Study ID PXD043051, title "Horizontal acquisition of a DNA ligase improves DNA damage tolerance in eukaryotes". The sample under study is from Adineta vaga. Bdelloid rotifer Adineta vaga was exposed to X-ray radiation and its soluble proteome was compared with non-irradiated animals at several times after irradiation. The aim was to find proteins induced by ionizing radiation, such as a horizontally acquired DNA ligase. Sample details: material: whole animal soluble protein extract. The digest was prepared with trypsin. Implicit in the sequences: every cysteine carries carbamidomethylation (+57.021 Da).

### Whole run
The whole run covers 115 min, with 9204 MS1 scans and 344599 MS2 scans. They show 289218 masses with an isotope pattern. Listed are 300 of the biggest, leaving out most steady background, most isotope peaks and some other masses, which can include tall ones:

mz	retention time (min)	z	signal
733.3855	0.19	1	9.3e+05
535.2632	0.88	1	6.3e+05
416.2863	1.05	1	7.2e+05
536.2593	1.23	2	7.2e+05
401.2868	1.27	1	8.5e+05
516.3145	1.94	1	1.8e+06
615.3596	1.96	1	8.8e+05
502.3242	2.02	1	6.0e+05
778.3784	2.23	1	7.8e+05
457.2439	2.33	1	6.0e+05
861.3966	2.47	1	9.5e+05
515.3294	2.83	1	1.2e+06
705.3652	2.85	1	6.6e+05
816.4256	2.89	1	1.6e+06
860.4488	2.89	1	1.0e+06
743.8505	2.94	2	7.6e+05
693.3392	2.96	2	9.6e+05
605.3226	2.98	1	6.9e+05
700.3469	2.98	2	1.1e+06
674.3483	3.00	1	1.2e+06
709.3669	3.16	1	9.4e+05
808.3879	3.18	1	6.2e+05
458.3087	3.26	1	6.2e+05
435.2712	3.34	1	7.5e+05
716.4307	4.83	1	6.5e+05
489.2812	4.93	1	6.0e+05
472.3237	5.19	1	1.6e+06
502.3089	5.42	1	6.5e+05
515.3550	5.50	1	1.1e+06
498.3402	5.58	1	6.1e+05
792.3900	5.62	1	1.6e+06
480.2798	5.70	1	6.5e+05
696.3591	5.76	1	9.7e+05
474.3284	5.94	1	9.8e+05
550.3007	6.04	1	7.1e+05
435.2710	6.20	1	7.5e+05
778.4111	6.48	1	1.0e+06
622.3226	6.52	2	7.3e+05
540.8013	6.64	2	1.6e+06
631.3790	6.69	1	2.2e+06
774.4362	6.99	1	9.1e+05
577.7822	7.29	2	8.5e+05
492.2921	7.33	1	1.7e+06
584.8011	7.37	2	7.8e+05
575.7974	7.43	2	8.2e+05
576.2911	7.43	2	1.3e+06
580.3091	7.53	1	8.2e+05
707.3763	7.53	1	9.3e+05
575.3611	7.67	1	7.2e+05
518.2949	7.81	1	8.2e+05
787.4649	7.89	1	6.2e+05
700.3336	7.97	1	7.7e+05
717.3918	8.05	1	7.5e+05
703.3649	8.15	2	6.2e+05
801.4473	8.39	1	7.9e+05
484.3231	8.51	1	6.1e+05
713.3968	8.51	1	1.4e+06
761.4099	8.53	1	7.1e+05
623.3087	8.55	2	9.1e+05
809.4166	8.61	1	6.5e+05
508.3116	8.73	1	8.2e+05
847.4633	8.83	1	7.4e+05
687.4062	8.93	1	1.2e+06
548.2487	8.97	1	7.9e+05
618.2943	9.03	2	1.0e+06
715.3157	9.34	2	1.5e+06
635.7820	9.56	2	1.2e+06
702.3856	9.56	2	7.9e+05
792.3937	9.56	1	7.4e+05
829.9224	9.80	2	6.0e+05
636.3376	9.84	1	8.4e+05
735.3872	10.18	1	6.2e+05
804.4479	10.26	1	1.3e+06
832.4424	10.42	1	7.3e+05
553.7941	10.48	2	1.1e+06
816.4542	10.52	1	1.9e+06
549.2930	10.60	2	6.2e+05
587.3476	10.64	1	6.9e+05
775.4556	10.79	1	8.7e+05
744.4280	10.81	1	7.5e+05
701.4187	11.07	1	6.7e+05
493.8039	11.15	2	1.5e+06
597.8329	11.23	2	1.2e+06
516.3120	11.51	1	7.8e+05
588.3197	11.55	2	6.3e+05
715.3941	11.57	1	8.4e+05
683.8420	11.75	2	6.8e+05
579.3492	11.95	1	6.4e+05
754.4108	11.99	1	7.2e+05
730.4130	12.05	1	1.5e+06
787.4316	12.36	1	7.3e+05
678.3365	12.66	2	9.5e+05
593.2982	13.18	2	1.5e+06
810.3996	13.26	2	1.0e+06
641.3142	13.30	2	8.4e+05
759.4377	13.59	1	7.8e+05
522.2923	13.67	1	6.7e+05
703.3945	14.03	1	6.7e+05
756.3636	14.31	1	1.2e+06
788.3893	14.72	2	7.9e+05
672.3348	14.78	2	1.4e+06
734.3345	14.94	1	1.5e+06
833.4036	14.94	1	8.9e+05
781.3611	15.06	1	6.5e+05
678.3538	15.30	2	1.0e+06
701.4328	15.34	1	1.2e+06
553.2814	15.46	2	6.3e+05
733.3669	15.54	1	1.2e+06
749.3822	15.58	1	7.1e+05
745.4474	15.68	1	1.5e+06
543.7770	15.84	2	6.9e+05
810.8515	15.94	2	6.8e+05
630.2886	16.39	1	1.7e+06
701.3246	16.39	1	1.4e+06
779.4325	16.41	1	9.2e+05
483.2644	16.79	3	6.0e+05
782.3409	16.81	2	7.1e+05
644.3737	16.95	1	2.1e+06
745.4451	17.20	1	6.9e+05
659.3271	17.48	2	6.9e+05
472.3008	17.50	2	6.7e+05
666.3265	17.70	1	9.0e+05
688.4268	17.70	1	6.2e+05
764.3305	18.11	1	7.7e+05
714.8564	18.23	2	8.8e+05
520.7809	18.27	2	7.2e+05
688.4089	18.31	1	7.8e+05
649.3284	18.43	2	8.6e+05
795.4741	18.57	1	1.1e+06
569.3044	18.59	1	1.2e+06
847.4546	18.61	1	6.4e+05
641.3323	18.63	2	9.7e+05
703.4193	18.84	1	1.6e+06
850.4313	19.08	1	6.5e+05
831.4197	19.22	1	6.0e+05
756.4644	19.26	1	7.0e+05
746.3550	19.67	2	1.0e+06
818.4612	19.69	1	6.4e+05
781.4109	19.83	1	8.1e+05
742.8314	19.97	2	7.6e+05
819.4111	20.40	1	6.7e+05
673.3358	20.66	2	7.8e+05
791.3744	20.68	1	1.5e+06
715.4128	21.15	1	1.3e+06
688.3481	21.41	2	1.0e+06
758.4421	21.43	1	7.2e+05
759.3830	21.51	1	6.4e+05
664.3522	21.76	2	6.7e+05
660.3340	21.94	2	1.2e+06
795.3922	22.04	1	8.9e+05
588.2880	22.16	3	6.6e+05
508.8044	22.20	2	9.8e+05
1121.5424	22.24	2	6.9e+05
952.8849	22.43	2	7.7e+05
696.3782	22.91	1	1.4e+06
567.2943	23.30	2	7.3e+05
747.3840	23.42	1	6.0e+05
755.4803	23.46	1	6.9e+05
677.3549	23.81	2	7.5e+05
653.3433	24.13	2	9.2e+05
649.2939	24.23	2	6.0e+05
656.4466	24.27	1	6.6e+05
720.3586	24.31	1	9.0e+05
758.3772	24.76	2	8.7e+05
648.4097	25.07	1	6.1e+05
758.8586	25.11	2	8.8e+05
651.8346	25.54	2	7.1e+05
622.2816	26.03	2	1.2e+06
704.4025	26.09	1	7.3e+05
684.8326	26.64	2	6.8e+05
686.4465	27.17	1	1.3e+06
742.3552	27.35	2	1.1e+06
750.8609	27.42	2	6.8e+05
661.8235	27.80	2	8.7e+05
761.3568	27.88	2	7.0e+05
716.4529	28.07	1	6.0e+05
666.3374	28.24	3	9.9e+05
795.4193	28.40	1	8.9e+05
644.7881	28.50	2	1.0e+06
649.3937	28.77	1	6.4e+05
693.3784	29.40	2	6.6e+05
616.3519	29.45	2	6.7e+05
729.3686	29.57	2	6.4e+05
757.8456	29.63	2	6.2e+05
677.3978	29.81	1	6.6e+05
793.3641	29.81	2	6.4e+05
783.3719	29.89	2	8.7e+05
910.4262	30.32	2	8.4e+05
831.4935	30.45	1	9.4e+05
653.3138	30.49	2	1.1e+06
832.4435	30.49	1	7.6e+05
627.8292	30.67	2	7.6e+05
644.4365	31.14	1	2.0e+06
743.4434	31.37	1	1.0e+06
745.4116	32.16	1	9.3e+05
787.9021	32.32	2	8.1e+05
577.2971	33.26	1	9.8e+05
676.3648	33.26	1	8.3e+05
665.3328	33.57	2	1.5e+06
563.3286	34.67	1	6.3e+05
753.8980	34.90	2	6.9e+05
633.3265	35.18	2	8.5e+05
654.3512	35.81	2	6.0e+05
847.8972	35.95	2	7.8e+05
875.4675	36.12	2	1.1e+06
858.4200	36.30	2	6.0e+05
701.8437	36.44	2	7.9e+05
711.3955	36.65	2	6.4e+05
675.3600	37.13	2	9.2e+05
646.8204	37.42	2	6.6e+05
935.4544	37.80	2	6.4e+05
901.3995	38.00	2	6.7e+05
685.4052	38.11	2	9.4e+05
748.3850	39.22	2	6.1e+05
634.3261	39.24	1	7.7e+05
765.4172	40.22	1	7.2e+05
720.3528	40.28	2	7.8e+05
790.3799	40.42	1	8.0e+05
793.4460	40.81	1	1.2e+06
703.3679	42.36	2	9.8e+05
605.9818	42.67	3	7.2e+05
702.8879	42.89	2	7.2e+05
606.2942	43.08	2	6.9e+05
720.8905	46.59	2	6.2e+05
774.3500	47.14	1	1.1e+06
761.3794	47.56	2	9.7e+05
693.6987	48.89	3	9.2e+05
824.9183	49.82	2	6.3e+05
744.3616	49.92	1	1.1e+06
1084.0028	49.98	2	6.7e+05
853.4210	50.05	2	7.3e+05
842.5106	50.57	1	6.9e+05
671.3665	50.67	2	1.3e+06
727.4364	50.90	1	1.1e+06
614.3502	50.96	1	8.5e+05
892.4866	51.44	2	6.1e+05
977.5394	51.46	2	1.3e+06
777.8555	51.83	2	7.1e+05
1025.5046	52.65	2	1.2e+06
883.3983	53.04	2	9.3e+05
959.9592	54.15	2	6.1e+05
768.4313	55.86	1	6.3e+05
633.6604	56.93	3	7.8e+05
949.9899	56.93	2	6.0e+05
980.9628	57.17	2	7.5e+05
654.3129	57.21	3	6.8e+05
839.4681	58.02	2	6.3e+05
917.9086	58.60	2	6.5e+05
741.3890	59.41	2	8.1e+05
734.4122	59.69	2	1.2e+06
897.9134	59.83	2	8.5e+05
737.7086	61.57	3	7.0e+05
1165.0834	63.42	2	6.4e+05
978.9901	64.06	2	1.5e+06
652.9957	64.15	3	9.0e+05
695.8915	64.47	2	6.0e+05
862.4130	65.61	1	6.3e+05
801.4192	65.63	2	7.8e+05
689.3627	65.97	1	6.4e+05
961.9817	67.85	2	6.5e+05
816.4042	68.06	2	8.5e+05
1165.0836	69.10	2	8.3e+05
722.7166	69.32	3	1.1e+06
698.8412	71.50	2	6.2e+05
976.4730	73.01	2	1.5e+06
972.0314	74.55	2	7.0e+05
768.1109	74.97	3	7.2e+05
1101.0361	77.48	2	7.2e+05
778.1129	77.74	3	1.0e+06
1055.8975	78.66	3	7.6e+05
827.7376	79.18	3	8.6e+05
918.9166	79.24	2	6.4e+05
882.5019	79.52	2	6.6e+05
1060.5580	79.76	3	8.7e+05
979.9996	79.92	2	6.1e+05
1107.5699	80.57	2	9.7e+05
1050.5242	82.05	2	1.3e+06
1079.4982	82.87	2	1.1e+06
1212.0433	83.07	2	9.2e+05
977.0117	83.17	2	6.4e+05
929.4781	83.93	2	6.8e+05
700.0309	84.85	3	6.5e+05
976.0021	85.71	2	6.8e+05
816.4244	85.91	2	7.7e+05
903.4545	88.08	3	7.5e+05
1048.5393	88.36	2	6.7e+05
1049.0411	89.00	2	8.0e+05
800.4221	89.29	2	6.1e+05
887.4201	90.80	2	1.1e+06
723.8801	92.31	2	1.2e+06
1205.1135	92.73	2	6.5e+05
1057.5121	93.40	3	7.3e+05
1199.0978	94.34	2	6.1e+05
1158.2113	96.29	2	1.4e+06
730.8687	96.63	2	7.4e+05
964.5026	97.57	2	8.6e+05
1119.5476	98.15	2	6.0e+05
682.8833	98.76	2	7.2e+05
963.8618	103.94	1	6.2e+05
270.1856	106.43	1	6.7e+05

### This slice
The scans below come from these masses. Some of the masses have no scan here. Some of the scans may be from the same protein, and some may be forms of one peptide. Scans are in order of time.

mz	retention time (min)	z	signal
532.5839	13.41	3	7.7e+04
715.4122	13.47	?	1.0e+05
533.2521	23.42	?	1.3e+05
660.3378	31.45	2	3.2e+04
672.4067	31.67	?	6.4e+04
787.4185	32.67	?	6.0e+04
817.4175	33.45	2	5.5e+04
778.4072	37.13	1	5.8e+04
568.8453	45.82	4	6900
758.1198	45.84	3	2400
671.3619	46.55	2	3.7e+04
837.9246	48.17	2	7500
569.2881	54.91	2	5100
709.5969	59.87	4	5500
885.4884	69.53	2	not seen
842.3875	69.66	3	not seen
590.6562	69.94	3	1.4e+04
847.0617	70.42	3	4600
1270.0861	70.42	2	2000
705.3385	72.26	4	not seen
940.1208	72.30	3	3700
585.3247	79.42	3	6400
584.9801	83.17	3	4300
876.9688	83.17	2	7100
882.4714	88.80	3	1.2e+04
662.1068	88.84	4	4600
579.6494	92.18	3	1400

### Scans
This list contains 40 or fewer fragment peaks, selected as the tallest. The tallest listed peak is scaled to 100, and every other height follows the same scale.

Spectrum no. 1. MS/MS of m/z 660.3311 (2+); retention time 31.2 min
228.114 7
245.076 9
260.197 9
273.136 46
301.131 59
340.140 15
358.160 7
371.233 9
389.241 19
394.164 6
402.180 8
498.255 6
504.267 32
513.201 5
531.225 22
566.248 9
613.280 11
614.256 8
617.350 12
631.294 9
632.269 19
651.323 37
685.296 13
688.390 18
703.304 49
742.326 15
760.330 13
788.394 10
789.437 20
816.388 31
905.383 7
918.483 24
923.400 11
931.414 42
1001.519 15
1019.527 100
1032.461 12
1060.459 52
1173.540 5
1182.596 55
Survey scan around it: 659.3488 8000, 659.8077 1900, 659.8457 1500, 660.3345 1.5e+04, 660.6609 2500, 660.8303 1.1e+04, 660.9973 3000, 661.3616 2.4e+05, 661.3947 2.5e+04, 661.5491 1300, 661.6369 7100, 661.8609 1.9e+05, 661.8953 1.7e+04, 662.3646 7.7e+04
Proposed peptide: HYTETALDEIK, probability 99%
Protein: non-specific serine/threonine protein kinase (XAT740_LOCUS40706, A0A815UM86, Adineta ricciae)
Fragment ions: 260.197 (y2); 389.241 (y3); 504.267 (y4); 617.350 (y5); 688.390 (y6); 789.437 (y7); 918.483 (y8); 1019.527 (y9); 1182.596 (y10); 301.131 (b2); 402.180 (b3); 531.225 (b4); 632.269 (b5); 703.304 (b6); 816.388 (b7); 931.414 (b8); 1060.459 (b9); 1173.540 (b10); 371.233 (y3-H2O); 1001.519 (y9-H2O); 513.201 (b4-H2O); 614.256 (b5-H2O); 685.296 (b6-H2O); 273.136 (a2); 788.394 (a7); 1032.461 (a9); 651.323 (precursor-H2O++); 245.076 (int. DE); 358.160 (int. LDE); 394.164 (int. YTE)

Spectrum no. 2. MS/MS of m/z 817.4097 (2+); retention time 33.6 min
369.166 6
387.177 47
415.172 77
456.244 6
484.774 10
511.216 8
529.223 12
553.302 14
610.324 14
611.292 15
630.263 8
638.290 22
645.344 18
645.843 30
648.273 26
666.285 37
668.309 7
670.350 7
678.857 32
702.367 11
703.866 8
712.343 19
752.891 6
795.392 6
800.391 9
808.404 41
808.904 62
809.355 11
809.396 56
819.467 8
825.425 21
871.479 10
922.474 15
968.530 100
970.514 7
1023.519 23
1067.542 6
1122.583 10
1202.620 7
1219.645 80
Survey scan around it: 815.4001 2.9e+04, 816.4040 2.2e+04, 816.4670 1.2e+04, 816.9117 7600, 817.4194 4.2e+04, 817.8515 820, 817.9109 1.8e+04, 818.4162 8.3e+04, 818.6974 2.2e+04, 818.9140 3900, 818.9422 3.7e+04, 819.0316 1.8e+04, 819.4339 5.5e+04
Proposed peptide: GGYHPVTIGSTFNQR, probability 90%
Protein: non-specific serine/threonine protein kinase (XAT740_LOCUS40706, A0A815UM86, Adineta ricciae)
Fragment ions: 809.396 (y7); 922.474 (y8); 1023.519 (y9); 1122.583 (y10); 1219.645 (y11); 610.324 (y11++); 678.857 (y12++); 415.172 (b4); 611.292 (b6); 712.343 (b7); 825.425 (b8); 1202.620 (y11-NH3); 387.177 (a4); 808.404 (precursor-H2O++); 808.904 (precursor-H2O++ M+1)

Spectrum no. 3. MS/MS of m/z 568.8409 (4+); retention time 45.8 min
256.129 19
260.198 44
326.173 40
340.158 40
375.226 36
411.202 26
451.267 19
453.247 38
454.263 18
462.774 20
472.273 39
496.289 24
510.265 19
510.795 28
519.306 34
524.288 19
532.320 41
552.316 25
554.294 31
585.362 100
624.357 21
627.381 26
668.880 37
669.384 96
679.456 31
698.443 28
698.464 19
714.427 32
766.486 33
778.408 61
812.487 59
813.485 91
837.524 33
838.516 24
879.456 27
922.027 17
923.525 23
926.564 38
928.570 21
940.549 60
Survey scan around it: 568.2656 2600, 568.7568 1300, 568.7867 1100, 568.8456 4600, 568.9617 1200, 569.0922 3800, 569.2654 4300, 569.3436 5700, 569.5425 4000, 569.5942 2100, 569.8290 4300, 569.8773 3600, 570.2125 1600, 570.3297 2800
Proposed peptide: LGVK[Methyl]PLGSAVATTHIVNKPDLK, probability 80%; else other, probability 20%
Protein: non-specific serine/threonine protein kinase (XAT740_LOCUS40706, A0A815UM86, Adineta ricciae), if the peptide is right
Fragment ions: 260.198 (y2); 375.226 (y3); 472.273 (y4); 714.427 (y6); 813.485 (y7); 926.564 (y8); 532.320 (y9++); 668.880 (y12++); 679.456 (b7); 766.486 (b8); 837.524 (b9); 454.263 (y4-H2O); 624.357 (y11-H2O++); 922.027 (y18-H2O++); 326.173 (int. PDL); 411.202 (int. ATTH); 451.267 (int. THIV); 453.247 (int. TTHI)

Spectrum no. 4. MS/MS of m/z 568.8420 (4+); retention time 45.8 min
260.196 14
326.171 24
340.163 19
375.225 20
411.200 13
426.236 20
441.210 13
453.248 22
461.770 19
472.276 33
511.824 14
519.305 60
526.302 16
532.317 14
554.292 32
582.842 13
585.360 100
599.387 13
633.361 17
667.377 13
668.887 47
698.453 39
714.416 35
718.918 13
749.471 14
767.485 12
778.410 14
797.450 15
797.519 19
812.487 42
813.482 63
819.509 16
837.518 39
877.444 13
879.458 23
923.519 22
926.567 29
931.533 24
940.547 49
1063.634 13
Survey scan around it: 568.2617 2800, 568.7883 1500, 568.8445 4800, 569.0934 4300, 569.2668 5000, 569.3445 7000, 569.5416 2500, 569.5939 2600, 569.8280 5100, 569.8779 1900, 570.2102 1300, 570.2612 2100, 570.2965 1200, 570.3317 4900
Proposed peptide: LGVK[Methyl]PLGSAVATTHIVNKPDLK, probability 80%; else other, probability 20%
Protein: non-specific serine/threonine protein kinase (XAT740_LOCUS40706, A0A815UM86, Adineta ricciae), if the peptide is right
Fragment ions: 260.196 (y2); 375.225 (y3); 472.276 (y4); 714.416 (y6); 813.482 (y7); 926.567 (y8); 1063.634 (y9); 532.317 (y9++); 582.842 (y10++); 633.361 (y11++); 668.887 (y12++); 797.450 (y15++); 837.518 (b9); 819.509 (b9-H2O); 940.547 (b19-H2O++); 326.171 (int. PDL); 340.163 (int. TTH); 411.200 (int. ATTH); 426.236 (int. PLGSA); 453.248 (int. TTHI)

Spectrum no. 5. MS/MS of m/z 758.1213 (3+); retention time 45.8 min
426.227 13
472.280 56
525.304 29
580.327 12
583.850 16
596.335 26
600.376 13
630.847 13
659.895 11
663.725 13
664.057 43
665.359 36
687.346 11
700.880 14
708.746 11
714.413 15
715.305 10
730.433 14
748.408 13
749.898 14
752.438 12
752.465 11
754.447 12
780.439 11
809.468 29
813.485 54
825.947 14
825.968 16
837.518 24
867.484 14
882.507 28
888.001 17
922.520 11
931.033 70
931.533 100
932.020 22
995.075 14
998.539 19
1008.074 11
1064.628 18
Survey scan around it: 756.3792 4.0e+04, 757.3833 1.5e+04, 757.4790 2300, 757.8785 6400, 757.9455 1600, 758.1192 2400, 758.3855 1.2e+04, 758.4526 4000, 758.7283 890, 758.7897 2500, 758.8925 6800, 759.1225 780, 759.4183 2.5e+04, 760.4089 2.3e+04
Proposed peptide: LGVK[Methyl]PLGSAVATTHIVNKPDLK, probability 30%; else other, probability 70%
Protein: non-specific serine/threonine protein kinase (XAT740_LOCUS40706, A0A815UM86, Adineta ricciae), if the peptide is right
Fragment ions: 472.280 (y4); 600.376 (y5); 714.413 (y6); 813.485 (y7); 825.968 (y16++); 882.507 (y17++); 931.033 (y18++); 837.518 (b9); 730.433 (b15++); 922.520 (y18-NH3++); 752.438 (precursor-NH3+++); 525.304 (int. PLGSAV); 931.533 (y18++ M+1)

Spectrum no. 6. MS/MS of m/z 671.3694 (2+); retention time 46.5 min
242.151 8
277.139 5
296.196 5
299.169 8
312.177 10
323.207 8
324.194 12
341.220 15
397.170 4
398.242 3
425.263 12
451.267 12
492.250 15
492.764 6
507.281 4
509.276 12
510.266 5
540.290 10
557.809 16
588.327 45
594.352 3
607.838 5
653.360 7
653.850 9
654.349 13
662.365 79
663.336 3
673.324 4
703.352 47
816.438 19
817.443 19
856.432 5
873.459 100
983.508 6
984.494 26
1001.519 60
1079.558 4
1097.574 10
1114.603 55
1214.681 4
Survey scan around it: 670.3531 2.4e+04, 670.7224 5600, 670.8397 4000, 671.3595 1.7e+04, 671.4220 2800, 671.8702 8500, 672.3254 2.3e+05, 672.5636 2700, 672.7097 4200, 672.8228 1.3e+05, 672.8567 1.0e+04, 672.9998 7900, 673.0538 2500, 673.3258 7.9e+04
Proposed peptide: QVLQGLDYLHR, probability 99%
Protein: a variant or close relative of non-specific serine/threonine protein kinase (XAT740_LOCUS40706, A0A815UM86, Adineta ricciae)
Fragment ions: 312.177 (y2); 425.263 (y3); 588.327 (y4); 703.352 (y5); 816.438 (y6); 873.459 (y7); 1001.519 (y8); 1114.603 (y9); 557.809 (y9++); 341.220 (b3); 856.432 (y7-NH3); 983.508 (y8-H2O); 984.494 (y8-NH3); 1097.574 (y9-NH3); 323.207 (b3-H2O); 324.194 (b3-NH3); 451.267 (b4-H2O); 509.276 (b5-NH3); 662.365 (precursor-H2O++); 242.151 (int. LQ); 398.242 (int. VLQG); 817.443 (y6 M+1)

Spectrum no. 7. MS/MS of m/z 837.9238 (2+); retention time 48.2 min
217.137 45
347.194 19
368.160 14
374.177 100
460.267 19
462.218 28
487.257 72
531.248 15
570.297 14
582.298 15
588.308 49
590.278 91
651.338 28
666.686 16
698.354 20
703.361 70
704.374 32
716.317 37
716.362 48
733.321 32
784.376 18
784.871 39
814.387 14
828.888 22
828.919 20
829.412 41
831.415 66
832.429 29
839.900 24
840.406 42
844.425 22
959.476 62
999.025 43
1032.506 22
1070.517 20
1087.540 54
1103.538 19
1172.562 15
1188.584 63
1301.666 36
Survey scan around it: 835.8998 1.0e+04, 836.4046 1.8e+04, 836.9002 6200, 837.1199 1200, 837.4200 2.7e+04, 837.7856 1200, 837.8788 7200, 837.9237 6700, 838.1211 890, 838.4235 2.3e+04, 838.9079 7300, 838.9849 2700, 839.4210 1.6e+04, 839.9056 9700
Proposed peptide: MLEITQQQIQDAEK, probability 50%; else MLELTQQQIQDAEK, probability 50%
Protein: non-specific serine/threonine protein kinase (XAT740_LOCUS40706, A0A815UM86, Adineta ricciae)
Fragment ions for the first candidate: 347.194 (y3); 462.218 (y4); 590.278 (y5); 703.361 (y6); 831.415 (y7); 959.476 (y8); 1087.540 (y9); 1188.584 (y10); 1301.666 (y11); 651.338 (y11++); 374.177 (b3); 487.257 (b4); 588.308 (b5); 716.362 (b6); 844.425 (b7); 814.387 (y7-NH3); 1070.517 (y9-NH3); 570.297 (b5-H2O); 698.354 (b6-H2O); 217.137 (a2); 828.919 (precursor-H2O++); 829.412 (precursor-NH3++)

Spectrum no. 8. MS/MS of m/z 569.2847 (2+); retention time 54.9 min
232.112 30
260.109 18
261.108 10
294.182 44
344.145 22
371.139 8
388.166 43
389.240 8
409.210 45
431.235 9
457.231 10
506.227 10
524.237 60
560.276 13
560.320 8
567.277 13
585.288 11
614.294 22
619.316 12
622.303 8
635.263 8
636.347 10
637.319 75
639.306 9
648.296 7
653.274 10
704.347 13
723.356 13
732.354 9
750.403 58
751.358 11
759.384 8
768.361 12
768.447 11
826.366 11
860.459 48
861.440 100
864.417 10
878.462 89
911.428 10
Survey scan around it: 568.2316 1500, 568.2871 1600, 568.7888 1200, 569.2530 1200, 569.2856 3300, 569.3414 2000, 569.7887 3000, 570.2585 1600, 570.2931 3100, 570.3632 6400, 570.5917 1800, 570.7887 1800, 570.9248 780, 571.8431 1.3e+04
Proposed peptide: CVQLLDDFK, probability 99%
Protein: non-specific serine/threonine protein kinase (XAT740_LOCUS40706, A0A815UM86, Adineta ricciae)
Fragment ions: 294.182 (y2); 409.210 (y3); 524.237 (y4); 637.319 (y5); 750.403 (y6); 878.462 (y7); 260.109 (b2); 388.166 (b3); 506.227 (y4-H2O); 619.316 (y5-H2O); 860.459 (y7-H2O); 861.440 (y7-NH3); 371.139 (b3-NH3); 232.112 (a2); 560.276 (precursor-H2O++); 344.145 (int. LDD); 457.231 (int. LLDD)

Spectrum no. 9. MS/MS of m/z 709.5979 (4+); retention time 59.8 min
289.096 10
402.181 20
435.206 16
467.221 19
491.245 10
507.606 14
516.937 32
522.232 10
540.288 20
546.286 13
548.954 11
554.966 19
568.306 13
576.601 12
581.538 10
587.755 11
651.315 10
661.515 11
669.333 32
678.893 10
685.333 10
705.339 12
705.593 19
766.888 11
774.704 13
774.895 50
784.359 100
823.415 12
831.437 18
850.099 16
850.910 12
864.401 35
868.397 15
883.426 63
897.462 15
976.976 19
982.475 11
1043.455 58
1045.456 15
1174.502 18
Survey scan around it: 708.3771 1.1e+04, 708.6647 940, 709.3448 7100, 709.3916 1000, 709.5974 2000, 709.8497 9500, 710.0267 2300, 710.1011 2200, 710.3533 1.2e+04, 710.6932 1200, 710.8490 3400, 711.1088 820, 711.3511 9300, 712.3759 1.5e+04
Proposed peptide: CQIIHTDIKPENVLMCVDEEHVR, probability 99%
Protein: non-specific serine/threonine protein kinase (XAT740_LOCUS40706, A0A815UM86, Adineta ricciae)
Fragment ions: 540.288 (y4); 669.333 (y5); 784.359 (y6); 883.426 (y7); 1043.455 (y8); 522.232 (y8++); 1174.502 (y9); 587.755 (y9++); 289.096 (b2); 402.181 (b3); 868.397 (b7); 491.245 (b8++); 774.895 (b13++); 516.937 (b13+++); 831.437 (b14++); 976.976 (b16++); 651.315 (y5-H2O); 546.286 (b9-H2O++); 705.339 (precursor-NH3++++); 467.221 (int. IHTD); 705.593 (precursor-NH3++++ M+1)

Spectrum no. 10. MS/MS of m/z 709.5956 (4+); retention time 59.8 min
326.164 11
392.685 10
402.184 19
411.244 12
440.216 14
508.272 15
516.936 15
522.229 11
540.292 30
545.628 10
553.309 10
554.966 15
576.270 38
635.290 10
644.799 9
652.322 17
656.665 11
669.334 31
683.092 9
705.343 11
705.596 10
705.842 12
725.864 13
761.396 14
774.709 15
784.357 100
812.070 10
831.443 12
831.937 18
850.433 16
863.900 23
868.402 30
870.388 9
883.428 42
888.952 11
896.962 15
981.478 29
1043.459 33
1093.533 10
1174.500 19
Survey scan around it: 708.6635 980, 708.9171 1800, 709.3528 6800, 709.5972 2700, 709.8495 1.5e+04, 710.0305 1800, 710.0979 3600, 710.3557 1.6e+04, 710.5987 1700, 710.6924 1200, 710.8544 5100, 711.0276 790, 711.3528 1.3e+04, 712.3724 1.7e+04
Same precursor as scan 9 and at about the same time. Shared peaks include scan 9's b14++, y4, y5, y6, y7, y8, y8++ and y9.
Proposed peptide: CQIIHTDIKPENVLMCVDEEHVR, probability 99%
Protein: non-specific serine/threonine protein kinase (XAT740_LOCUS40706, A0A815UM86, Adineta ricciae)
Fragment ions: 411.244 (y3); 540.292 (y4); 669.334 (y5); 784.357 (y6); 392.685 (y6++); 883.428 (y7); 1043.459 (y8); 522.229 (y8++); 1174.500 (y9); 863.900 (y14++); 576.270 (y14+++); 656.665 (y16+++); 812.070 (y20+++); 402.184 (b3); 652.322 (b5); 868.402 (b7); 981.478 (b8); 516.936 (b13+++); 831.443 (b14++); 896.962 (b15++); 326.164 (y5-H2O++); 635.290 (b5-NH3); 705.343 (precursor-NH3++++); 440.216 (int. PENV); 705.596 (precursor-NH3++++ M+1); 705.842 (precursor-NH3++++ M+2)

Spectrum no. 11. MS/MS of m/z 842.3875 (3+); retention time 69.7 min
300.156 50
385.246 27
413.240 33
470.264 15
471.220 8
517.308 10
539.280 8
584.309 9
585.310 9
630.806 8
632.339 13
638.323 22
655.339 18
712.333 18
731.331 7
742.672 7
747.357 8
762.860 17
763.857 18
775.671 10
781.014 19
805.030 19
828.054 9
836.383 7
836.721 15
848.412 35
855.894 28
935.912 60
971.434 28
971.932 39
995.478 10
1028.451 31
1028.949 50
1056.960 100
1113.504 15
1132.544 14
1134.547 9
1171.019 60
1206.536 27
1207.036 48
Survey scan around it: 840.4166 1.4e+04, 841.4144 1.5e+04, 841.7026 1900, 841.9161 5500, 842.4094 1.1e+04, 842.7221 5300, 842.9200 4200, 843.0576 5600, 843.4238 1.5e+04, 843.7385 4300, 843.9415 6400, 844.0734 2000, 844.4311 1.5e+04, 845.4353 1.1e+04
Proposed peptide: IADLGNACWTYQHFTDDIQTR, probability 99%
Protein: non-specific serine/threonine protein kinase (XAT740_LOCUS40706, A0A815UM86, Adineta ricciae)
Fragment ions: 517.308 (y4); 632.339 (y5); 747.357 (y6); 848.412 (y7); 995.478 (y8); 1132.544 (y9); 630.806 (y10++); 712.333 (y11++); 762.860 (y12++); 855.894 (y13++); 935.912 (y14++); 971.434 (y15++); 1028.451 (y16++); 1056.960 (y17++); 1113.504 (y18++); 742.672 (y18+++); 1171.019 (y19++); 781.014 (y19+++); 1206.536 (y20++); 300.156 (b3); 413.240 (b4); 470.264 (b5); 584.309 (b6); 655.339 (b7); 638.323 (b7-NH3); 385.246 (a4); 836.383 (precursor-H2O+++); 836.721 (precursor-NH3+++); 971.932 (y15++ M+1); 1028.949 (y16++ M+1); 1207.036 (y20++ M+1)

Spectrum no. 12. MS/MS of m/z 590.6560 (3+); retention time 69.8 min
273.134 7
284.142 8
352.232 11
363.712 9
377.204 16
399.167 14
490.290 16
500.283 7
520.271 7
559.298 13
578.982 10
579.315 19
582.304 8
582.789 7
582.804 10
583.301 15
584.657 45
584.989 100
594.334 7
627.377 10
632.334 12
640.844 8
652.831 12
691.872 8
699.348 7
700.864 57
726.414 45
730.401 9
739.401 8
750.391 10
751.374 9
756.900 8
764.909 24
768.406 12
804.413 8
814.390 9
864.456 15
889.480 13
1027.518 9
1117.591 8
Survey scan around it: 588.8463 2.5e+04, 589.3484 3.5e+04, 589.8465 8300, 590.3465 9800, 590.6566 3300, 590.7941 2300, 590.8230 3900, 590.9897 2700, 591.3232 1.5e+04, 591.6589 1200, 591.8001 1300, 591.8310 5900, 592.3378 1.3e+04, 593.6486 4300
Proposed peptide: QLKPWDLYHVLTEK, probability 99%
Protein: non-specific serine/threonine protein kinase (XAT740_LOCUS40706, A0A815UM86, Adineta ricciae)
Fragment ions: 377.204 (y3); 490.290 (y4); 726.414 (y6); 363.712 (y6++); 889.480 (y7); 1117.591 (y9); 559.298 (y9++); 700.864 (y11++); 764.909 (y12++); 768.406 (b6); 640.844 (b10++); 352.232 (b3-H2O); 750.391 (b6-H2O); 751.374 (b6-NH3); 864.456 (b7-NH3); 1027.518 (b8-NH3); 582.304 (b9-H2O++); 632.334 (b10-NH3++); 739.401 (b12-NH3++); 584.657 (precursor-H2O+++); 584.989 (precursor-NH3+++); 284.142 (int. PW); 399.167 (int. PWD); 582.804 (b9-H2O++ M+1)

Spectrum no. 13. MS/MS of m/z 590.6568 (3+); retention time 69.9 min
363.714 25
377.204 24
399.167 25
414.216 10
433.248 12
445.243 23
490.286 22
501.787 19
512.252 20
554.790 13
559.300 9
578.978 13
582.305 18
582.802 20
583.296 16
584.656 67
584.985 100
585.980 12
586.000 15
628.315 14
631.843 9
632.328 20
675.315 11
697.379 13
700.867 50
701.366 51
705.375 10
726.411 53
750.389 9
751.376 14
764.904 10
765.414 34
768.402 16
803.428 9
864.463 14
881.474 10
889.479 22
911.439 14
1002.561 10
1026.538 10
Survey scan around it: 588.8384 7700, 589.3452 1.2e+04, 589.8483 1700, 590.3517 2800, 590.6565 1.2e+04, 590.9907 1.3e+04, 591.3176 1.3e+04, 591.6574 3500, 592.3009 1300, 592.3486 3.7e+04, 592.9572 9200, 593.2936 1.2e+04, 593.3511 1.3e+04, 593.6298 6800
The same precursor as scan 12 and at about the same time. The peaks in common include that scan's y3, y4, y6, y6++, y7, y9++, y11++ and y12++.
Proposed peptide: QLKPWDLYHVLTEK, probability 99%
Protein: non-specific serine/threonine protein kinase (XAT740_LOCUS40706, A0A815UM86, Adineta ricciae)
Fragment ions: 377.204 (y3); 490.286 (y4); 726.411 (y6); 363.714 (y6++); 889.479 (y7); 445.243 (y7++); 1002.561 (y8); 501.787 (y8++); 559.300 (y9++); 700.867 (y11++); 764.904 (y12++); 768.402 (b6); 881.474 (b7); 697.379 (b11++); 750.389 (b6-H2O); 751.376 (b6-NH3); 864.463 (b7-NH3); 1026.538 (b8-H2O); 582.305 (b9-H2O++); 582.802 (b9-NH3++); 631.843 (b10-H2O++); 632.328 (b10-NH3++); 803.428 (b13-H2O++); 584.656 (precursor-H2O+++); 584.985 (precursor-NH3+++); 399.167 (int. PWD); 414.216 (int. LYH); 512.252 (int. PWDL); 675.315 (int. PWDLY); 701.366 (y11++ M+1)

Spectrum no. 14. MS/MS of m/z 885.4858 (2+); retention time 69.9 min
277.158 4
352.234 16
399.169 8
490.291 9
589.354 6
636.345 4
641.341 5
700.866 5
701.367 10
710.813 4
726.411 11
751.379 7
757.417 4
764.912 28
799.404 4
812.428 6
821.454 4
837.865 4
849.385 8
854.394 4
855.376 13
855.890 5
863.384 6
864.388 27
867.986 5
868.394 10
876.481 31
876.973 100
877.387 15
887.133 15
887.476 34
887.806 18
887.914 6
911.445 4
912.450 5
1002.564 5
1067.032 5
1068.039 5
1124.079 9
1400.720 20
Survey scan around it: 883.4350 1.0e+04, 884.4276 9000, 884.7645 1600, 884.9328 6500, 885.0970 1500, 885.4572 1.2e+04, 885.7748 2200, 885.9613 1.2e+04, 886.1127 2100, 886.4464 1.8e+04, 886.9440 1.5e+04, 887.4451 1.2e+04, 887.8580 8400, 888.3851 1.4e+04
The same neutral mass as scan 13, at another charge and at about the same time. Recurring here: that scan's y4, y6, y8, y11++ and y12++.
Proposed peptide: QLKPWDLYHVLTEK, probability 99%
Protein: non-specific serine/threonine protein kinase (XAT740_LOCUS40706, A0A815UM86, Adineta ricciae)
Fragment ions: 490.291 (y4); 589.354 (y5); 726.411 (y6); 1002.564 (y8); 1400.720 (y11); 700.866 (y11++); 764.912 (y12++); 821.454 (y13++); 812.428 (b13++); 352.234 (b3-H2O); 636.345 (b5-NH3); 751.379 (b6-NH3); 876.481 (precursor-H2O++); 876.973 (precursor-NH3++); 399.169 (int. PWD)

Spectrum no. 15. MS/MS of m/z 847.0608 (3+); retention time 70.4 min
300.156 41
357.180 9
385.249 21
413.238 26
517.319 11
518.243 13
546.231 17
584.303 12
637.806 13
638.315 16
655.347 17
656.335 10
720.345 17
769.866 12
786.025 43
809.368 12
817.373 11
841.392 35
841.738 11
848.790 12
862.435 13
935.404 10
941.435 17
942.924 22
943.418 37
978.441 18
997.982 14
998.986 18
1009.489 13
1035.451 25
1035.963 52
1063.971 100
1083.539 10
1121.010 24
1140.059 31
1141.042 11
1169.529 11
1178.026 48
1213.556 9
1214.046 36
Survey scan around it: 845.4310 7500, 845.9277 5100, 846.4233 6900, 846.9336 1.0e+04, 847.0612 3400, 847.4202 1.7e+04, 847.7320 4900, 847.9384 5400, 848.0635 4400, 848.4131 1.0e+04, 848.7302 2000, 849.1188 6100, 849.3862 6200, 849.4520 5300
Proposed peptide: IADLGNACWTYQHFTEDIQTR, probability 99%
Protein: a variant or close relative of non-specific serine/threonine protein kinase (XAT740_LOCUS40706, A0A815UM86, Adineta ricciae)
Fragment ions: 517.319 (y4); 862.435 (y7); 1009.489 (y8); 637.806 (y10++); 769.866 (y12++); 942.924 (y14++); 978.441 (y15++); 1035.451 (y16++); 1063.971 (y17++); 1178.026 (y19++); 1213.556 (y20++); 809.368 (y20+++); 300.156 (b3); 413.238 (b4); 584.303 (b6); 655.347 (b7); 1169.529 (y19-NH3++); 638.315 (b7-NH3); 841.392 (precursor-NH3+++); 357.180 (int. DIQ); 943.418 (y14++ M+1)

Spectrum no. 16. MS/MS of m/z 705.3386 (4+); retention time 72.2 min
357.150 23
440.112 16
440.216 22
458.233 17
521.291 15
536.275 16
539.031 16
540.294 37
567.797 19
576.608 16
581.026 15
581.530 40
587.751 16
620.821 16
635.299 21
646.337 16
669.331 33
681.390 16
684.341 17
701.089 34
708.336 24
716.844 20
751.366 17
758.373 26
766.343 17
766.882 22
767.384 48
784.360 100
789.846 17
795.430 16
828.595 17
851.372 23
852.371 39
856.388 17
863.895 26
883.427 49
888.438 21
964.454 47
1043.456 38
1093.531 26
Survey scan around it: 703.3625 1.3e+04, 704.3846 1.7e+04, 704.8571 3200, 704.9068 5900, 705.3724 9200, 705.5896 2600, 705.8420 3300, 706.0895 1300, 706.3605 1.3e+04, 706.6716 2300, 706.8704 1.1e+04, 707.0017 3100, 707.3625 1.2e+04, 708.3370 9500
Against scan 10, the neutral mass is about 17.03 Da lighter. Recurring here: that scan's y4, y5, y6, y7, y8 and y14++. Shifted by that mass, divided by the ion's charge: that scan's b5 to 635.299, b7 to 851.372, b8 to 964.454, b15++ to 888.438.
Proposed peptide: CQ[Ammonia-loss]IIHTDIKPENVLMCVDEEHVR, probability 70%; else other, probability 30%
Protein: non-specific serine/threonine protein kinase (XAT740_LOCUS40706, A0A815UM86, Adineta ricciae), if the peptide is right
Fragment ions: 540.294 (y4); 669.331 (y5); 784.360 (y6); 883.427 (y7); 1043.456 (y8); 587.751 (y9++); 863.895 (y14++); 635.299 (b5); 851.372 (b7); 964.454 (b8); 440.216 (b11+++); 716.844 (b12++); 888.438 (b15++); 766.343 (y6-H2O); 708.336 (b12-NH3++); 701.089 (precursor-NH3++++); 684.341 (int. PENVLM)

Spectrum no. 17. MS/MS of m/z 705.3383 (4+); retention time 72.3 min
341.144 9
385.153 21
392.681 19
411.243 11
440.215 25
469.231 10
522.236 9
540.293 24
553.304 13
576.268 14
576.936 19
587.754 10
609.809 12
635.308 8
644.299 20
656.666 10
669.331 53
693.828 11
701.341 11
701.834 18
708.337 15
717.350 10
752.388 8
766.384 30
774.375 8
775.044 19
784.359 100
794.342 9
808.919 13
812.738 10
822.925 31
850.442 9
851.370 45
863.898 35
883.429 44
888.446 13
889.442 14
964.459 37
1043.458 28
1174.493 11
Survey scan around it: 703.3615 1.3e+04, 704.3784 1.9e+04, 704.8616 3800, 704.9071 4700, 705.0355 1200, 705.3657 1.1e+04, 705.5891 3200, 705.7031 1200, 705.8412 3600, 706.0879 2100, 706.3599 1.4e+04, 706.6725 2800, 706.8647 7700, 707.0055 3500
Relative to scan 10, the neutral mass is about 17.03 Da lighter. Shared peaks include that scan's y6++, y7, y8, y8++, y9, y14++, y14+++ and y16+++. Shifted by that mass, divided by the ion's charge: that scan's b3 to 385.153, b5 to 635.308, b7 to 851.370, b8 to 964.459, b14++ to 822.925.
Proposed peptide: CQ[Ammonia-loss]IIHTDIKPENVLMCVDEEHVR, probability 70%; else other, probability 30%
Protein: non-specific serine/threonine protein kinase (XAT740_LOCUS40706, A0A815UM86, Adineta ricciae), if the peptide is right
Fragment ions: 411.243 (y3); 540.293 (y4); 669.331 (y5); 784.359 (y6); 392.681 (y6++); 883.429 (y7); 1043.458 (y8); 522.236 (y8++); 1174.493 (y9); 587.754 (y9++); 644.299 (y10++); 693.828 (y11++); 863.898 (y14++); 576.268 (y14+++); 656.666 (y16+++); 774.375 (y19+++); 385.153 (b3); 635.308 (b5); 851.370 (b7); 964.459 (b8); 440.215 (b11+++); 766.384 (b13++); 822.925 (b14++); 888.446 (b15++); 717.350 (b18+++); 708.337 (b12-NH3++); 341.144 (int. PEN)

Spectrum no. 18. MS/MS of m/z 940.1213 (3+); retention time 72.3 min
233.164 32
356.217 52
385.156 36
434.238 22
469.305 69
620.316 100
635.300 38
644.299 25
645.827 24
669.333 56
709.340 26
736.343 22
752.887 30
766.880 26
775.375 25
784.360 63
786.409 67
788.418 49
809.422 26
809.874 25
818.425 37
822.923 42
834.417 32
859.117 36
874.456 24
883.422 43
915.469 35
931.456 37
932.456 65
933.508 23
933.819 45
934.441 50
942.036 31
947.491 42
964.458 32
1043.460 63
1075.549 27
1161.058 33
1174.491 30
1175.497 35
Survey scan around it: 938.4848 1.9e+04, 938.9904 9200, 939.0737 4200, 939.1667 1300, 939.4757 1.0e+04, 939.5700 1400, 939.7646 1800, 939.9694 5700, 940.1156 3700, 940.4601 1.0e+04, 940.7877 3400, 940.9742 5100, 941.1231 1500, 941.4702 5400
Against scan 10, the neutral mass is about 17.01 Da lighter. Recurring here: scan 10's y5, y6, y7, y8 and y9. Shifted by that mass, divided by the ion's charge: that scan's b5 to 635.300, b8 to 964.458, b14++ to 822.923.
Proposed peptide: CQ[Ammonia-loss]IIHTDIKPENVLMCVDEEHVR, probability 75%; else other, probability 25%
Protein: non-specific serine/threonine protein kinase (XAT740_LOCUS40706, A0A815UM86, Adineta ricciae), if the peptide is right
Fragment ions: 669.333 (y5); 784.360 (y6); 883.422 (y7); 1043.460 (y8); 1174.491 (y9); 644.299 (y10++); 1161.058 (y19++); 385.156 (b3); 635.300 (b5); 736.343 (b6); 964.458 (b8); 822.923 (b14++); 934.441 (precursor-NH3+++); 1175.497 (y9 M+1)

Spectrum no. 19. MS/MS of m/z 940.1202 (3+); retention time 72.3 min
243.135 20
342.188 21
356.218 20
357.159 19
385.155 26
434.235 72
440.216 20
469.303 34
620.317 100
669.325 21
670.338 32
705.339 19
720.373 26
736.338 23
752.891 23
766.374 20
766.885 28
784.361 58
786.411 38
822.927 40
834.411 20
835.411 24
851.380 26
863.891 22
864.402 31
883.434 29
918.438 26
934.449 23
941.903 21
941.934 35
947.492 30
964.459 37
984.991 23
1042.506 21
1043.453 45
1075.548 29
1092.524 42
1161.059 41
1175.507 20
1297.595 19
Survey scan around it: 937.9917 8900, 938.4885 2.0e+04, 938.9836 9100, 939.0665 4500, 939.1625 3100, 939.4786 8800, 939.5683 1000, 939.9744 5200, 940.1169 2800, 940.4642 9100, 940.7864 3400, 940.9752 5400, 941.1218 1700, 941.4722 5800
Against scan 10, the neutral mass is about 17.01 Da lighter. Recurring here: that scan's y5, y6, y7, y8 and y14++. Shifted by that mass, divided by the ion's charge: scan 10's b7 to 851.380, b8 to 964.459, b14++ to 822.927.
Proposed peptide: CQ[Ammonia-loss]IIHTDIKPENVLMCVDEEHVR, probability 75%; else other, probability 25%
Protein: non-specific serine/threonine protein kinase (XAT740_LOCUS40706, A0A815UM86, Adineta ricciae), if the peptide is right
Fragment ions: 669.325 (y5); 784.361 (y6); 883.434 (y7); 1043.453 (y8); 863.891 (y14++); 1092.524 (y18++); 1161.059 (y19++); 385.155 (b3); 736.338 (b6); 851.380 (b7); 964.459 (b8); 766.374 (b13++); 822.927 (b14++); 357.159 (a3); 934.449 (precursor-NH3+++); 440.216 (int. PENV)

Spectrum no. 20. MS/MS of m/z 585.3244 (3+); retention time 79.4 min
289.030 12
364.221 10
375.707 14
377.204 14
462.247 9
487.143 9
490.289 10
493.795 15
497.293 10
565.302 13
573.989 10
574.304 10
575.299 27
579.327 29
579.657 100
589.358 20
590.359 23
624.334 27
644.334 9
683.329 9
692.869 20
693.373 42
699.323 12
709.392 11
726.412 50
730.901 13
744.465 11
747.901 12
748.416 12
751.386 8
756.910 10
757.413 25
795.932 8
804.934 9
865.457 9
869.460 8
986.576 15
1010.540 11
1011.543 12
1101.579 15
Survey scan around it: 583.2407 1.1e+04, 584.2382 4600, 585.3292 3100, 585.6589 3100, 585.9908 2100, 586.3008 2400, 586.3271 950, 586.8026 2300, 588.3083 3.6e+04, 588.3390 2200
Proposed peptide: QLKPWDLFHVLTEK, probability 99%
Protein: a variant or close relative of non-specific serine/threonine protein kinase (XAT740_LOCUS40706, A0A815UM86, Adineta ricciae)
Fragment ions: 377.204 (y3); 490.289 (y4); 589.358 (y5); 726.412 (y6); 986.576 (y8); 493.795 (y8++); 1101.579 (y9); 644.334 (y10++); 692.869 (y11++); 462.247 (y11+++); 756.910 (y12++); 709.392 (y6-NH3); 747.901 (y12-H2O++); 804.934 (y13-NH3++); 751.386 (b6-NH3); 375.707 (b6-H2O++); 1010.540 (b8-H2O); 1011.543 (b8-NH3); 574.304 (b9-H2O++); 624.334 (b10-NH3++); 730.901 (b12-H2O++); 795.932 (b13-NH3++); 579.327 (precursor-H2O+++); 579.657 (precursor-NH3+++)

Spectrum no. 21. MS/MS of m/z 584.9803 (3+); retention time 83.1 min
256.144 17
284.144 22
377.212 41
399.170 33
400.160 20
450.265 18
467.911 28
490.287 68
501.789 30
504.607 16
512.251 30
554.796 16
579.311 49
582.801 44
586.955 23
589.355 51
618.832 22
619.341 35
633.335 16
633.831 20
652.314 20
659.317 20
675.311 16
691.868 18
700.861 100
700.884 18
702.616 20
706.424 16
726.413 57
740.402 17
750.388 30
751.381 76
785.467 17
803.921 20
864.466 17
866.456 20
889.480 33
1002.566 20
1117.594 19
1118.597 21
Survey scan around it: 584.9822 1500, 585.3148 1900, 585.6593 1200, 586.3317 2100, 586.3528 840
Relative to scan 12, this peptide measures about 17.03 Da lighter. Recurring here: that scan's y4, y6, y7, y9 and y11++. Moved by the same mass: that scan's b6 to 751.381.
Proposed peptide: [Gln->pyro-Glu]-QLKPWDLYHVLTEK, probability 99%
Protein: non-specific serine/threonine protein kinase (XAT740_LOCUS40706, A0A815UM86, Adineta ricciae)
Fragment ions: 490.287 (y4); 589.355 (y5); 726.413 (y6); 889.480 (y7); 1002.566 (y8); 501.789 (y8++); 1117.594 (y9); 700.861 (y11++); 450.265 (b4); 751.381 (b6); 864.466 (b7); 582.801 (b9++); 803.921 (b13++); 691.868 (y11-H2O++); 579.311 (precursor-NH3+++); 399.170 (int. PWD); 512.251 (int. PWDL); 1118.597 (y9 M+1)

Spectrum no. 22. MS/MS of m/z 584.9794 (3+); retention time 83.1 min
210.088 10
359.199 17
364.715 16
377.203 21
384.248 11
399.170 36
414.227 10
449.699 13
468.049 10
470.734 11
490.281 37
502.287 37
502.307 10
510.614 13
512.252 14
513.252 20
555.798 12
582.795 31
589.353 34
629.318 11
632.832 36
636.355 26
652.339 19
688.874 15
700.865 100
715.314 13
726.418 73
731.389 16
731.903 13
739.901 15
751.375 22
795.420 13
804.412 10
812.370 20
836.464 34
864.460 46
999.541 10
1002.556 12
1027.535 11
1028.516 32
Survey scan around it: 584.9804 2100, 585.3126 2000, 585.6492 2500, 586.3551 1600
The same precursor as scan 21 and at about the same time. Shared peaks include scan 21's b6, b7, b9++, y4, y5, y6, y8 and y11++.
Proposed peptide: [Gln->pyro-Glu]-QLKPWDLYHVLTEK, probability 99%
Protein: non-specific serine/threonine protein kinase (XAT740_LOCUS40706, A0A815UM86, Adineta ricciae)
Fragment ions: 377.203 (y3); 490.281 (y4); 589.353 (y5); 726.418 (y6); 1002.556 (y8); 652.339 (y10++); 700.865 (y11++); 636.355 (b5); 751.375 (b6); 864.460 (b7); 1027.535 (b8); 582.795 (b9++); 688.874 (b11++); 359.199 (y3-H2O); 836.464 (a7); 399.170 (int. PWD); 512.252 (int. PWDL); 812.370 (int. PWDLYH)

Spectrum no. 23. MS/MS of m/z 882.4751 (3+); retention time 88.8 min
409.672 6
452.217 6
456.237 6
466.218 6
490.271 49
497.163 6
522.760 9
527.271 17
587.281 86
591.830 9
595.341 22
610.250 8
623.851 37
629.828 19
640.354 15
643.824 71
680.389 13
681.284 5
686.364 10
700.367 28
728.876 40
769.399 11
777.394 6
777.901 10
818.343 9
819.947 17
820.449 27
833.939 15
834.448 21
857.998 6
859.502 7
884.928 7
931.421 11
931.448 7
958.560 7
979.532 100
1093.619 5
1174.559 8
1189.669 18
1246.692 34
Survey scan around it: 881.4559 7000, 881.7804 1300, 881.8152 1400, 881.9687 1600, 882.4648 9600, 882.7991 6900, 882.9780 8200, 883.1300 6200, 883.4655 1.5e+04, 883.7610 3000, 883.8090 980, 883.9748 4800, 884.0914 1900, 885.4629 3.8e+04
Proposed peptide: DEDHIAHIIELLGPIPIEIAHSGR, probability 50%; else DEDHIAHIIELIGPIPIEIAHSGR, probability 50%
Protein: non-specific serine/threonine protein kinase (XAT740_LOCUS40706, A0A815UM86, Adineta ricciae)
Fragment ions for the first candidate: 456.237 (y4); 527.271 (y5); 640.354 (y6); 769.399 (y7); 979.532 (y9); 490.271 (y9++); 1189.669 (y11); 595.341 (y11++); 1246.692 (y12); 623.851 (y12++); 680.389 (y13++); 857.998 (y16++); 497.163 (b4); 610.250 (b5); 681.284 (b6); 818.343 (b7); 409.672 (b7++); 931.421 (b8); 466.218 (b8++); 522.760 (b9++); 587.281 (b10++); 643.824 (b11++); 700.367 (b12++); 728.876 (b13++); 777.394 (b14++); 833.939 (b15++); 777.901 (b14++ M+1); 834.448 (b15++ M+1)

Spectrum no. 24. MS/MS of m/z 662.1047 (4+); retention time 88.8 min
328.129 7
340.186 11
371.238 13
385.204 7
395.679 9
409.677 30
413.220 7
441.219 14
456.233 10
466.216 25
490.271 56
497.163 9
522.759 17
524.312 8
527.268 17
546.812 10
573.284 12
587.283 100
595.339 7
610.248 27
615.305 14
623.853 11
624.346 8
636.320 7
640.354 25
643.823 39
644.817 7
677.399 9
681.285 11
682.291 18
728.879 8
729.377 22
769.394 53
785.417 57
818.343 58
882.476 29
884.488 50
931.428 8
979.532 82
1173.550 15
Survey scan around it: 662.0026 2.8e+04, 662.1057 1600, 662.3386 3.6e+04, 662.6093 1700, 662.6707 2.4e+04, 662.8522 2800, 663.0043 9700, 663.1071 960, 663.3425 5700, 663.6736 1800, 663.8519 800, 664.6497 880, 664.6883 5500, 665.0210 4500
Proposed peptide: DEDHIAHIIELLGPIPIEIAHSGR, probability 50%; else DEDHIAHIIELIGPIPIEIAHSGR, probability 50%
Protein: non-specific serine/threonine protein kinase (XAT740_LOCUS40706, A0A815UM86, Adineta ricciae)
Fragment ions for the first candidate: 456.233 (y4); 527.268 (y5); 640.354 (y6); 769.394 (y7); 385.204 (y7++); 882.476 (y8); 979.532 (y9); 490.271 (y9++); 546.812 (y10++); 595.339 (y11++); 623.853 (y12++); 497.163 (b4); 610.248 (b5); 681.285 (b6); 818.343 (b7); 409.677 (b7++); 931.428 (b8); 466.216 (b8++); 522.759 (b9++); 1173.550 (b10); 587.283 (b10++); 643.823 (b11++); 728.879 (b13++); 340.186 (int. PIE); 524.312 (int. PIEIA)

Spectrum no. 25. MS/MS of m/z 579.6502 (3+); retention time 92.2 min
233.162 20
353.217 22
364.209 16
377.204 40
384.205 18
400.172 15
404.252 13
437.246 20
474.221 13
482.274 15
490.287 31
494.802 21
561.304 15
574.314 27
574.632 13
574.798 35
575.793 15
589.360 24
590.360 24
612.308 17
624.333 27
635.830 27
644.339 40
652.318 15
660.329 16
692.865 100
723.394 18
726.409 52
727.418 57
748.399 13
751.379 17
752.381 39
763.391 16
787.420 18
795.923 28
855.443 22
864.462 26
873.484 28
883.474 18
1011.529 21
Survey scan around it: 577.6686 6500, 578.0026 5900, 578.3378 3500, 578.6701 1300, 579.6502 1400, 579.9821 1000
Relative to scan 20, the neutral mass is about 17.02 Da lighter. Shared peaks include that scan's y3, y4, y5, y6, y10++ and y11++.
Proposed peptide: [Gln->pyro-Glu]-QLKPWDLFHVLTEK, probability 99%
Protein: a variant or close relative of non-specific serine/threonine protein kinase (XAT740_LOCUS40706, A0A815UM86, Adineta ricciae)
Fragment ions: 377.204 (y3); 490.287 (y4); 589.360 (y5); 726.409 (y6); 873.484 (y7); 437.246 (y7++); 644.339 (y10++); 692.865 (y11++); 353.217 (b3); 751.379 (b6); 864.462 (b7); 1011.529 (b8); 574.798 (b9++); 624.333 (b10++); 795.923 (b13++); 635.830 (y10-NH3++); 748.399 (y12-NH3++); 384.205 (int. FHV)

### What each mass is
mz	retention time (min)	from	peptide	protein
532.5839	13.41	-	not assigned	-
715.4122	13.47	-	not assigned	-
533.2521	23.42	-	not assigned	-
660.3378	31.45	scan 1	HYTETALDEIK	non-specific serine/threonine protein kinase (A0A815UM86)
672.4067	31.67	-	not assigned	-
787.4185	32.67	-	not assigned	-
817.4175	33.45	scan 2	GGYHPVTIGSTFNQR	non-specific serine/threonine protein kinase (A0A815UM86)
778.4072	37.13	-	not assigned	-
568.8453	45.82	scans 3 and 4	LGVK[Methyl]PLGSAVATTHIVNKPDLK (uncertain)	non-specific serine/threonine protein kinase (A0A815UM86), if the peptide is right
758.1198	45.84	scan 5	LGVK[Methyl]PLGSAVATTHIVNKPDLK (only a guess)	non-specific serine/threonine protein kinase (A0A815UM86), if the peptide is right
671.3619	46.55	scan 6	QVLQGLDYLHR	a variant or close relative of non-specific serine/threonine protein kinase (A0A815UM86)
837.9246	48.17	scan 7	MLEITQQQIQDAEK (I or L uncertain)	non-specific serine/threonine protein kinase (A0A815UM86)
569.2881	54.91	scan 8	CVQLLDDFK	non-specific serine/threonine protein kinase (A0A815UM86)
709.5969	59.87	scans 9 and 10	CQIIHTDIKPENVLMCVDEEHVR	non-specific serine/threonine protein kinase (A0A815UM86)
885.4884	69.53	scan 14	QLKPWDLYHVLTEK	non-specific serine/threonine protein kinase (A0A815UM86)
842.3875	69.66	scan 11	IADLGNACWTYQHFTDDIQTR	non-specific serine/threonine protein kinase (A0A815UM86)
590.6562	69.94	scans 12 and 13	QLKPWDLYHVLTEK	non-specific serine/threonine protein kinase (A0A815UM86)
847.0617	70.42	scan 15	IADLGNACWTYQHFTEDIQTR	a variant or close relative of non-specific serine/threonine protein kinase (A0A815UM86)
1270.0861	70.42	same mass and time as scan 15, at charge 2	IADLGNACWTYQHFTEDIQTR	a variant or close relative of non-specific serine/threonine protein kinase (A0A815UM86)
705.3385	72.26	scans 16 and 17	CQ[Ammonia-loss]IIHTDIKPENVLMCVDEEHVR (uncertain)	non-specific serine/threonine protein kinase (A0A815UM86), if the peptide is right
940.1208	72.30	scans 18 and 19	CQ[Ammonia-loss]IIHTDIKPENVLMCVDEEHVR (uncertain)	non-specific serine/threonine protein kinase (A0A815UM86), if the peptide is right
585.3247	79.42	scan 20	QLKPWDLFHVLTEK	a variant or close relative of non-specific serine/threonine protein kinase (A0A815UM86)
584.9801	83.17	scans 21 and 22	[Gln->pyro-Glu]-QLKPWDLYHVLTEK	non-specific serine/threonine protein kinase (A0A815UM86)
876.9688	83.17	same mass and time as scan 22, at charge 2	[Gln->pyro-Glu]-QLKPWDLYHVLTEK	non-specific serine/threonine protein kinase (A0A815UM86)
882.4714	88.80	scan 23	DEDHIAHIIELLGPIPIEIAHSGR (I or L uncertain)	non-specific serine/threonine protein kinase (A0A815UM86)
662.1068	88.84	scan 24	DEDHIAHIIELLGPIPIEIAHSGR (I or L uncertain)	non-specific serine/threonine protein kinase (A0A815UM86)
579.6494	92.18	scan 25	[Gln->pyro-Glu]-QLKPWDLFHVLTEK	a variant or close relative of non-specific serine/threonine protein kinase (A0A815UM86)

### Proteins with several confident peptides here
- Scans 1, 2, 6, 7, 8, 9, 10, 11, 12, 13, 14, 15, 20, 21, 22, 23, 24 and 25: 11 peptides of non-specific serine/threonine protein kinase (XAT740_LOCUS40706, A0A815UM86, Adineta ricciae) or of its close relatives. Scans 3, 4, 5, 16, 17, 18 and 19 may belong here too.